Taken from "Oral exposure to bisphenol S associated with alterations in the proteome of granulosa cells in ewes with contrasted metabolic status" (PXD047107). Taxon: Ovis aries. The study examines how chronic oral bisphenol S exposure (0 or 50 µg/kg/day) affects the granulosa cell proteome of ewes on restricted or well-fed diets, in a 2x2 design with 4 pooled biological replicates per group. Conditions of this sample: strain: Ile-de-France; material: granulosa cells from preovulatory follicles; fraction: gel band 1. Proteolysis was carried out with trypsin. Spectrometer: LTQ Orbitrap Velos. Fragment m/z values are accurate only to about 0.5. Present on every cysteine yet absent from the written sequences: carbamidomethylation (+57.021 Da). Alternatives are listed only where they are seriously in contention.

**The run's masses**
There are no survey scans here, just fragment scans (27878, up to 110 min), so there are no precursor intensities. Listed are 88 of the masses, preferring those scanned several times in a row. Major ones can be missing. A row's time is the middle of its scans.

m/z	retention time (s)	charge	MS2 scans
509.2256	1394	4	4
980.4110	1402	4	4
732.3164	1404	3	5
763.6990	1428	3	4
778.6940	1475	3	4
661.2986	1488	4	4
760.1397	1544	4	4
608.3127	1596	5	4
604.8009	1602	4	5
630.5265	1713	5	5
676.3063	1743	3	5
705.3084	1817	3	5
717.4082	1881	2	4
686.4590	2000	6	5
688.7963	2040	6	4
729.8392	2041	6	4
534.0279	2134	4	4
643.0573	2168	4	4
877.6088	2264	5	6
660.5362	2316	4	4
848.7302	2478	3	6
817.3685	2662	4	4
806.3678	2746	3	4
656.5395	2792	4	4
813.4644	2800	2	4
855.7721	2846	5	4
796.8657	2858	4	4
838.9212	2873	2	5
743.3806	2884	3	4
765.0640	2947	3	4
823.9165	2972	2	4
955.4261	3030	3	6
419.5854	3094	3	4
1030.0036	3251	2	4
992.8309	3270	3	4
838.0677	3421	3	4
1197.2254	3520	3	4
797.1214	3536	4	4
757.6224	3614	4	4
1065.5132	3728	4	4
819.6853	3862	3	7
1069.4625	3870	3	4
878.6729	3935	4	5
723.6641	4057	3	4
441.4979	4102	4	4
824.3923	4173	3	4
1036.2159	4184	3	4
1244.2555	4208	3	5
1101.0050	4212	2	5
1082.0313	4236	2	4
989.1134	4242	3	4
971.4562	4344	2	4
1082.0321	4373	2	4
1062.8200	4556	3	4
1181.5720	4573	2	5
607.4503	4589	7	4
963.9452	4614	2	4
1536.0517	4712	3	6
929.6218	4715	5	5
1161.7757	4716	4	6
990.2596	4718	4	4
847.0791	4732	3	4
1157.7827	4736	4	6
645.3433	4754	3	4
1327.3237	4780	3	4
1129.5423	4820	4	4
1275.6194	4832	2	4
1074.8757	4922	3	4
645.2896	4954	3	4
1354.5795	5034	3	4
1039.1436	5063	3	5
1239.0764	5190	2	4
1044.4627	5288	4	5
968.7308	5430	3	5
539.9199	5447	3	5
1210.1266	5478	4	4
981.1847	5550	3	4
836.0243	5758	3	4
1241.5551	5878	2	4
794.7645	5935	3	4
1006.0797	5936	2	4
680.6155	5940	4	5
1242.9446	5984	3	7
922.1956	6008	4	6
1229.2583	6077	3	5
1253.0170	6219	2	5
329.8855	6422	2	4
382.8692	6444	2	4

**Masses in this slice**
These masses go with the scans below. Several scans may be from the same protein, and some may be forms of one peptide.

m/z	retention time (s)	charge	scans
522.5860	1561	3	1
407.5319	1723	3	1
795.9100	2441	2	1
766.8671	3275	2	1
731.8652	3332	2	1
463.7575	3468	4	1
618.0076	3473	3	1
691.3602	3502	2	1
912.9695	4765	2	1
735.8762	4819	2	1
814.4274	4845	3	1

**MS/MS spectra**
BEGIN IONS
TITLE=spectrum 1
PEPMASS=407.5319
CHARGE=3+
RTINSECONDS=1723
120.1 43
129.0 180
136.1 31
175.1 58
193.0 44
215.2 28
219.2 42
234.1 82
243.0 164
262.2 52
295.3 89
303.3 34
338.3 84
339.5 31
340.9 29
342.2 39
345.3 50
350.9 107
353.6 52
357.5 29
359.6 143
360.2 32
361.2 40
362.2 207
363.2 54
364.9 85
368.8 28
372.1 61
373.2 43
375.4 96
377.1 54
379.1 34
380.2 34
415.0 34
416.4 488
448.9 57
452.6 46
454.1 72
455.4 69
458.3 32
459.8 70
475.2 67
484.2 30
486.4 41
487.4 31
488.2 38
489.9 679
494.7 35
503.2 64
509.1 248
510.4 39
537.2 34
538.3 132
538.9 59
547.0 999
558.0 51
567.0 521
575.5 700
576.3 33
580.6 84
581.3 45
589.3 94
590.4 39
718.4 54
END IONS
Ions assigned: {"175.1": "y1 +R", "338.3": "y2 +Y", "475.2": "y3 +H", "589.3": "y4 +N", "295.3": "y4(2+)", "359.6": "y5(2+) +E", "416.4": "y6(2+) +L", "489.9": "y7(2+) +F", "547.0": "y8(2+) +N", "575.5": "y9(2+) +G", "129.0": "b2 +AG", "243.0": "b3 +N", "503.2": "b5 +FL", "372.1": "b4-H2O", "362.2": "a4", "364.9": "y8(3+) or b7-H2O(2+)", "538.3": "y8-NH3(2+) or y8-H2O(2+)", "120.1": "imm F", "136.1": "imm Y", "590.4": "y4 iso1"}
Rank 1: AGNFLENHYR [99%]
Source protein: a variant or close relative of Complement C3 (JEQ12_016412, A0A836AC75)

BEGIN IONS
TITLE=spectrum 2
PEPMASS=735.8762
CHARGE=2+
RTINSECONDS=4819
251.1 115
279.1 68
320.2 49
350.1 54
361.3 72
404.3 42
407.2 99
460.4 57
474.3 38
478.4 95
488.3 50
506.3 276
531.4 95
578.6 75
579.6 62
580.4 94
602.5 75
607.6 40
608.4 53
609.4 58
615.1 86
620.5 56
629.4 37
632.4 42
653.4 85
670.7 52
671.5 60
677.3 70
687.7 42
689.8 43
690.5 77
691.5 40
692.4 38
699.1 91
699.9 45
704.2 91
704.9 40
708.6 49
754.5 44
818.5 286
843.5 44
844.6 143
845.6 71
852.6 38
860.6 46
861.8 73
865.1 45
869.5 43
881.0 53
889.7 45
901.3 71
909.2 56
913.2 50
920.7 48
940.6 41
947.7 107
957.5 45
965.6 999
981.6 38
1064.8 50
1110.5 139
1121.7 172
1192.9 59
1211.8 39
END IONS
Ions assigned: {"361.3": "y3 +TLK", "531.4": "y5 +GL", "602.5": "y6 +A", "818.5": "y8 +TD", "965.6": "y9 +F", "1064.8": "y10 +V", "1121.7": "y11 +G", "1192.9": "y12 +A", "279.1": "b2 +DY", "350.1": "b3 +A", "407.2": "b4 +G", "506.3": "b5 +V", "653.4": "b6 +F", "754.5": "b7 +T", "869.5": "b8 +D", "940.6": "b9 +A", "1110.5": "b11 +GL", "1211.8": "b12 +T", "488.3": "b5-H2O", "251.1": "a2", "478.4": "a5"}
Rank 1: DYAGVFTDAGLTLK [99%]
Source protein: a variant or close relative of Complement C3 (JEQ12_016412, A0A836AC75)

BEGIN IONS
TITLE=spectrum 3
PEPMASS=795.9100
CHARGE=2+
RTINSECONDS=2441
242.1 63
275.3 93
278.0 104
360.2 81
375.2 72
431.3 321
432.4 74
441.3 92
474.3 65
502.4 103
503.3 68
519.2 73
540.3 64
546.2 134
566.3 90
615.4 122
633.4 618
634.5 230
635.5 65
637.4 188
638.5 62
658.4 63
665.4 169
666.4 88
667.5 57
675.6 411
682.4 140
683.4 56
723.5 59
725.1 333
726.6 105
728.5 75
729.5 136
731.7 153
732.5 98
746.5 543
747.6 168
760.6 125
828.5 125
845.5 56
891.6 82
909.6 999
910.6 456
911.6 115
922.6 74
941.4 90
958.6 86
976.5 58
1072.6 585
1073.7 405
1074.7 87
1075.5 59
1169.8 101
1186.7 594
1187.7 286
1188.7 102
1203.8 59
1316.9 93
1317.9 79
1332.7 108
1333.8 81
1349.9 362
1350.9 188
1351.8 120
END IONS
Ions assigned: {"275.3": "y2 +KK", "431.3": "y4 +GV", "546.2": "y5 +D", "633.4": "y6 +S", "746.5": "y7 +I", "909.6": "y8 +Y", "1072.6": "y9 +Y", "1186.7": "y10 +N", "1349.9": "y11 +Y", "675.6": "y11(2+)", "725.1": "y12(2+) +V", "760.6": "y13(2+) +A", "242.1": "b3 +AAV", "519.2": "b5 +YN", "682.4": "b6 +Y", "845.5": "b7 +Y", "958.6": "b8 +I", "615.4": "y6-H2O", "728.5": "y7-H2O", "729.5": "y7-NH3", "891.6": "y8-H2O", "1332.7": "y11-NH3", "502.4": "b5-NH3", "665.4": "b6-NH3", "432.4": "y4 iso1", "634.5": "y6 iso1", "666.4": "b6-NH3 iso1", "683.4": "b6 iso1", "747.6": "y7 iso1", "910.6": "y8 iso1", "1073.7": "y9 iso1", "1187.7": "y10 iso1", "1333.8": "y11-NH3 iso1", "1350.9": "y11 iso1"}
Rank 1: AAVYNYYISDGVKK [99%]
Source protein: a variant or close relative of Complement C3 (JEQ12_016412, A0A836AC75)

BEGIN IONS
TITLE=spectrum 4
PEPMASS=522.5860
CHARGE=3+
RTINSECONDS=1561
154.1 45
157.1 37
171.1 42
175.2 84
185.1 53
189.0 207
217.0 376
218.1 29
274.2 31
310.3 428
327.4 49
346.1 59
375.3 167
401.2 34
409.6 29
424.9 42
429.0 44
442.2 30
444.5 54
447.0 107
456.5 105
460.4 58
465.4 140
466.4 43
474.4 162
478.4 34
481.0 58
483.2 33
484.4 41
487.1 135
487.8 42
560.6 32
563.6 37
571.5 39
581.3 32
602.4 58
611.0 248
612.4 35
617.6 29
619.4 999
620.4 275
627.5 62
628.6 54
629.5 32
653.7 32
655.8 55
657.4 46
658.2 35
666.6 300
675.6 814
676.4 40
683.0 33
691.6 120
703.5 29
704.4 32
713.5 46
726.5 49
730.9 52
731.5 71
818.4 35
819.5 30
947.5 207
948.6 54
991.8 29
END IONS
Ions assigned: {"175.2": "y1 +R", "274.2": "y2 +V", "375.3": "y3 +T", "619.4": "y5 +PF", "310.3": "y5(2+)", "611.0": "y10(2+)", "675.6": "y11(2+) +E", "217.0": "b2 +SE", "346.1": "b3 +E", "447.0": "b4 +T", "704.4": "b6 +KE", "818.4": "b7 +N", "947.5": "b8 +E", "474.4": "b8(2+)", "157.1": "y1-H2O", "666.6": "y11-H2O(2+)", "465.4": "b8-H2O(2+)", "189.0": "a2", "620.4": "y5 iso1", "948.6": "b8 iso1"}
Rank 1: SEETKENEPFTVR [99%]
Source protein: a variant or close relative of Complement C3 (JEQ12_016412, A0A836AC75)

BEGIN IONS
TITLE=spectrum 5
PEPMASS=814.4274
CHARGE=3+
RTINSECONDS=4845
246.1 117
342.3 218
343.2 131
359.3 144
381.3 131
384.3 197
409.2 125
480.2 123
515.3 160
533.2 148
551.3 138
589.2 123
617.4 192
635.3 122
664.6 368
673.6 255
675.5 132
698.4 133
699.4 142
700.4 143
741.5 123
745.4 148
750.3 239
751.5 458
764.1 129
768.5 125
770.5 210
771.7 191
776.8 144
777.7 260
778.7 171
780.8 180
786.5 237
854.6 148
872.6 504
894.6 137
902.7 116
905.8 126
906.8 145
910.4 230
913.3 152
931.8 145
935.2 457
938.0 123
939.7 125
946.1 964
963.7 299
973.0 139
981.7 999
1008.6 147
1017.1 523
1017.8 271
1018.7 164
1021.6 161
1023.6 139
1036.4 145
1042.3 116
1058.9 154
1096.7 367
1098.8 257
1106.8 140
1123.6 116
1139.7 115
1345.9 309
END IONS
Ions assigned: {"664.6": "y6", "777.7": "y7 +L", "963.7": "y8 +W", "1345.9": "y12", "673.6": "y12(2+)", "751.5": "y13(2+) +R", "872.6": "y15(2+) +QN", "946.1": "y16(2+) +F", "981.7": "y17(2+) +A", "1017.1": "y18(2+) +A", "480.2": "b5", "551.3": "b6 +A", "698.4": "b7 +F", "1096.7": "b10 +QNR", "381.3": "a4", "1098.8": "b20(2+) or y19(2+)"}
Rank 1: SSAYAAFQNRPPSTWLTAFVVK [99%]
Source protein: a variant or close relative of Complement C3 (JEQ12_016412, A0A836AC75)

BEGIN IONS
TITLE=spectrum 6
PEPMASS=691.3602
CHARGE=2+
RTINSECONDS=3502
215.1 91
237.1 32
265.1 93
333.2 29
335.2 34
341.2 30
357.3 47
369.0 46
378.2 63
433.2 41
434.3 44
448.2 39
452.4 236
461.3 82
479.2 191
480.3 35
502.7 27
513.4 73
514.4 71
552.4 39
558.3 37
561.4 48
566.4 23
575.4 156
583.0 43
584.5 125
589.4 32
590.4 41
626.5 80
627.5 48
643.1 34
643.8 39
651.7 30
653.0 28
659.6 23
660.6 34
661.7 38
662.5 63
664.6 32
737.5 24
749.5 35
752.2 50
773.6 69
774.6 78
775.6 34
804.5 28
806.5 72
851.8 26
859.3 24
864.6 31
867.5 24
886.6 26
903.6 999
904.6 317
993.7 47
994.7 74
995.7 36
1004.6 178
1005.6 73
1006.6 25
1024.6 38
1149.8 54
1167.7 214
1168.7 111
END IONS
Ions assigned: {"335.2": "y2 +CR", "448.2": "y3 +L", "561.4": "y4 +L", "662.5": "y5 +T", "749.5": "y6 +S", "806.5": "y7 +G", "903.6": "y8 +P", "452.4": "y8(2+)", "1004.6": "y9 +T", "1167.7": "y10 +Y", "584.5": "y10(2+)", "215.1": "b2 +TI", "378.2": "b3 +Y", "479.2": "b4 +T", "575.4": "y10-H2O(2+)", "461.3": "b4-H2O", "558.3": "b5-H2O", "480.3": "b4 iso1", "904.6": "y8 iso1", "1005.6": "y9 iso1", "1168.7": "y10 iso1"}
Rank 1: TIYTPGSTLLCR [99%]
Source protein: a variant or close relative of Complement C3 (JEQ12_016412, A0A836AC75)

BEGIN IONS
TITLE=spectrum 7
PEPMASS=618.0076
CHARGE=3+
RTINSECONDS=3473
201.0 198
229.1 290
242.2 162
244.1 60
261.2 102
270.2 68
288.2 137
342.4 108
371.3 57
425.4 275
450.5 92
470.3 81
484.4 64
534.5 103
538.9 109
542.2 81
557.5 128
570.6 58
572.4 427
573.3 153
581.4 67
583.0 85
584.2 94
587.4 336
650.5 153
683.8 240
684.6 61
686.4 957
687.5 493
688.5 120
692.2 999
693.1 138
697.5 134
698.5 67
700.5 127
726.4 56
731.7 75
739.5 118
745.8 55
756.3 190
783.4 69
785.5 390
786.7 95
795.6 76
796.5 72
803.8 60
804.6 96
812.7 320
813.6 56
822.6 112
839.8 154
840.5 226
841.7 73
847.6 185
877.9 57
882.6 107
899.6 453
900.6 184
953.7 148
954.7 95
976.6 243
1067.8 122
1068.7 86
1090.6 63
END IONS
Ions assigned: {"288.2": "y2 +LR", "425.4": "y3 +H", "572.4": "y4 +F", "686.4": "y5 +N", "785.5": "y6 +V", "899.6": "y7 +N", "450.5": "y7(2+)", "557.5": "y9(2+) +TL", "692.2": "y12(2+) +PGD", "756.3": "y13(2+) +K", "812.7": "y14(2+) +L", "542.2": "y14(3+)", "229.1": "b2 +VE", "342.4": "b3 +L", "470.3": "b4 +K", "739.5": "b7 +PGD", "840.5": "b8 +T", "953.7": "b9 +L", "1067.8": "b10 +N", "534.5": "b10(2+)", "584.2": "b11(2+) +V", "839.8": "b15(2+)", "270.2": "y2-H2O", "882.6": "y7-NH3", "573.3": "y4 iso1", "687.5": "y5 iso1", "786.7": "y6 iso1", "841.7": "b8 iso1", "900.6": "y7 iso1", "954.7": "b9 iso1", "1068.7": "b10 iso1"}
Rank 1: VELKPGDTLNVNFHLR [99%]
Source protein: a variant or close relative of Complement C3 (JEQ12_016412, A0A836AC75)

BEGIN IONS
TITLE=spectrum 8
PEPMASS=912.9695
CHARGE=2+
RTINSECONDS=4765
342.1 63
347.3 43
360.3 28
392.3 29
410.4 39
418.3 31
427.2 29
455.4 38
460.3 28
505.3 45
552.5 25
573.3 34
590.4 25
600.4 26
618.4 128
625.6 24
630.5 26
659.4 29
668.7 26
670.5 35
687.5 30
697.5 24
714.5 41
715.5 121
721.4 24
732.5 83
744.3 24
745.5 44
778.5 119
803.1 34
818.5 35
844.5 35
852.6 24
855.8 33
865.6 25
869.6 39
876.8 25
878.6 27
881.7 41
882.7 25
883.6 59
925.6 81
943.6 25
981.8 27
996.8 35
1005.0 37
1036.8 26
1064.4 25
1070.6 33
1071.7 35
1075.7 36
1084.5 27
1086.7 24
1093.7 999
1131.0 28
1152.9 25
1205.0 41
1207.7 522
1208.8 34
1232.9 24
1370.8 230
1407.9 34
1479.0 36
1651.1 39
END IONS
Ions assigned: {"347.3": "y3 +TAR", "418.3": "y4 +A", "778.5": "y7 +CSL", "925.6": "y8 +F", "1093.7": "y10 +PA", "1207.7": "y11 +N", "1370.8": "y12 +Y", "455.4": "b4", "732.5": "b6 +YN", "1407.9": "b12", "1075.7": "y10-H2O", "714.5": "b6-H2O", "715.5": "b6-NH3", "883.6": "b8-NH3", "590.4": "a5", "618.4": "b5 or y6", "1208.8": "y11 iso1"}
Rank 1: VELLYNPAFCSLATAR [99%]
Source protein: a variant or close relative of Complement C3 (JEQ12_016412, A0A836AC75)

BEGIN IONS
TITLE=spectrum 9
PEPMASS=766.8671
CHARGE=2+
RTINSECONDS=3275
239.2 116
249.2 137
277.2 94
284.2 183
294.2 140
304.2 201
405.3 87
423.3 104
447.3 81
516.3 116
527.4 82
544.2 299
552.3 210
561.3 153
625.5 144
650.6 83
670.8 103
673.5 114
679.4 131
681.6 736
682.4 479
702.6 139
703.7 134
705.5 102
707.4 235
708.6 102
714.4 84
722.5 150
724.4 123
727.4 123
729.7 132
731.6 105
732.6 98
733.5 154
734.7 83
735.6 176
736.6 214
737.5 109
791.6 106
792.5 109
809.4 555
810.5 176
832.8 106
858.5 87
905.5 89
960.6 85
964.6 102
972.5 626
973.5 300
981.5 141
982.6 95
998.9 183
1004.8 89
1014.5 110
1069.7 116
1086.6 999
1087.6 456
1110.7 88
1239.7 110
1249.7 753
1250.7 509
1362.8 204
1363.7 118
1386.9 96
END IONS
Ions assigned: {"294.2": "y2 +FK", "423.3": "y3 +E", "552.3": "y4 +E", "809.4": "y6 +QE", "972.5": "y7 +Y", "1086.6": "y8 +N", "1249.7": "y9 +Y", "625.5": "y9(2+)", "1362.8": "y10 +L", "731.6": "y11(2+) +V", "284.2": "b3 +AVL", "447.3": "b4 +Y", "561.3": "b5 +N", "724.4": "b6 +Y", "981.5": "b8 +QE", "1110.7": "b9 +E", "1239.7": "b10 +E", "1386.9": "b11 +F", "277.2": "y2-NH3", "707.4": "b6-NH3", "964.6": "b8-NH3", "405.3": "y3-H2O or y6(2+)", "544.2": "b5-NH3 or y8(2+)", "681.6": "y5 or y10(2+)", "708.6": "b6-NH3 iso1", "810.5": "y6 iso1", "973.5": "y7 iso1", "982.6": "b8 iso1", "1087.6": "y8 iso1", "1250.7": "y9 iso1", "1363.7": "y10 iso1"}
Rank 1: AVLYNYQEEEFK [99%]
Source protein: a variant or close relative of Complement C3 (JEQ12_016412, A0A836AC75)

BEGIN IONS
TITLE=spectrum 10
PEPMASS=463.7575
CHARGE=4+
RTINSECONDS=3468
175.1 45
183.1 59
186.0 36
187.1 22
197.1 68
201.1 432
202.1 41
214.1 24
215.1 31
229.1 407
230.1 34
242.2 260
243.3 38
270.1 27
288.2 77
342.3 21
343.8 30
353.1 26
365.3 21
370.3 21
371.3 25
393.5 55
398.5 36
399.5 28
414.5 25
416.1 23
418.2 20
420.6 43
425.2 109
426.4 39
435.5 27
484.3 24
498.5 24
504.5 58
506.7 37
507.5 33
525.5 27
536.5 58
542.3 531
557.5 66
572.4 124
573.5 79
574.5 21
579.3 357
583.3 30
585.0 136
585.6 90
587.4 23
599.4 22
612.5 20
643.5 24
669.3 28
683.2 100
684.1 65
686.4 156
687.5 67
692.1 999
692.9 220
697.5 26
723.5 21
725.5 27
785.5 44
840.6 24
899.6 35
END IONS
The same neutral mass as scan 7, at another charge and at about the same time. Shared peaks include scan 7's b3, y2, y3, y4, y5, y6, y12(2+) and y14(3+).
Ions assigned: {"175.1": "y1 +R", "288.2": "y2 +L", "425.2": "y3 +H", "572.4": "y4 +F", "686.4": "y5 +N", "785.5": "y6 +V", "692.1": "y12(2+)", "542.3": "y14(3+) +LK", "585.0": "y15(3+) +E", "229.1": "b2 +VE", "342.3": "b3 +L", "270.1": "y2-H2O", "201.1": "a2", "683.2": "y12-H2O(2+) or y12-NH3(2+)", "426.4": "y3 iso1", "687.5": "y5 iso1"}
Rank 1: VELKPGDTLNVNFHLR [99%]
Source protein: a variant or close relative of Complement C3 (JEQ12_016412, A0A836AC75)

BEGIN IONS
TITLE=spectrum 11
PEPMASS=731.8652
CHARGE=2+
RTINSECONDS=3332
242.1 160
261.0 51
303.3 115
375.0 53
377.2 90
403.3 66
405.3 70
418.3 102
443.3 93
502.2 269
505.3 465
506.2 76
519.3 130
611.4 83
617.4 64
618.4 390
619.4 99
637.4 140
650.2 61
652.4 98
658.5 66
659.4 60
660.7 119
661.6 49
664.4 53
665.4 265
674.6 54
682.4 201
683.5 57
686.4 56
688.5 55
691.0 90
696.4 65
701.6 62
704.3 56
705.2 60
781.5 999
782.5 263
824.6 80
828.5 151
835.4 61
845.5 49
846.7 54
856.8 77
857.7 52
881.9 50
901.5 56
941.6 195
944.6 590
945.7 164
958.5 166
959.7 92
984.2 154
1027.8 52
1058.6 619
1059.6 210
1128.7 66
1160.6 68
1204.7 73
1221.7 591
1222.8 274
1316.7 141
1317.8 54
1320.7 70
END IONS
Against scan 3, the neutral mass is about 128.09 Da lighter. Recurring here: that scan's b3, b5, b6, b7 and b8. Moved by the same mass: scan 3's y4 to 303.3 (y3 here), y5 to 418.3 (y4 here), y6 to 505.3 (y5 here), y7 to 618.4 (y6 here), y8 to 781.5 (y7 here).
Ions assigned: {"303.3": "y3 +GVK", "418.3": "y4 +D", "505.3": "y5 +S", "618.4": "y6 +I", "781.5": "y7 +Y", "944.6": "y8 +Y", "1058.6": "y9 +N", "1221.7": "y10 +Y", "611.4": "y10(2+)", "1320.7": "y11 +V", "696.4": "y12(2+) +A", "242.1": "b3 +AAV", "405.3": "b4 +Y", "519.3": "b5 +N", "682.4": "b6 +Y", "845.5": "b7 +Y", "958.5": "b8 +I", "1160.6": "b10 +SD", "1316.7": "b12 +GV", "1204.7": "y10-NH3", "502.2": "b5-NH3", "664.4": "b6-H2O", "665.4": "b6-NH3", "828.5": "b7-NH3", "941.6": "b8-NH3", "377.2": "a4", "506.2": "y5 iso1", "619.4": "y6 iso1", "683.5": "b6 iso1", "782.5": "y7 iso1", "945.7": "y8 iso1", "959.7": "b8 iso1", "1059.6": "y9 iso1", "1222.8": "y10 iso1", "1317.8": "b12 iso1"}
Rank 1: AAVYNYYISDGVK [99%]
Source protein: a variant or close relative of Complement C3 (JEQ12_016412, A0A836AC75)

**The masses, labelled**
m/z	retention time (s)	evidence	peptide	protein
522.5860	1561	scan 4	SEETKENEPFTVR	a variant or close relative of Complement C3 (A0A836AC75)
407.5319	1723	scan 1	AGNFLENHYR	a variant or close relative of Complement C3 (A0A836AC75)
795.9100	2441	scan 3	AAVYNYYISDGVKK	a variant or close relative of Complement C3 (A0A836AC75)
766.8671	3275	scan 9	AVLYNYQEEEFK	a variant or close relative of Complement C3 (A0A836AC75)
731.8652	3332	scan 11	AAVYNYYISDGVK	a variant or close relative of Complement C3 (A0A836AC75)
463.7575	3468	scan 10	VELKPGDTLNVNFHLR	a variant or close relative of Complement C3 (A0A836AC75)
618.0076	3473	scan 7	VELKPGDTLNVNFHLR	a variant or close relative of Complement C3 (A0A836AC75)
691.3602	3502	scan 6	TIYTPGSTLLCR	a variant or close relative of Complement C3 (A0A836AC75)
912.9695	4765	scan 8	VELLYNPAFCSLATAR	a variant or close relative of Complement C3 (A0A836AC75)
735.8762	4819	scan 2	DYAGVFTDAGLTLK	a variant or close relative of Complement C3 (A0A836AC75)
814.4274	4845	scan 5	SSAYAAFQNRPPSTWLTAFVVK	a variant or close relative of Complement C3 (A0A836AC75)

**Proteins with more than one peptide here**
- Scans 1, 2, 3, 4, 5, 6, 7, 8, 9, 10 and 11: 10 peptides of Complement C3 (JEQ12_016412, A0A836AC75) or of its close relatives.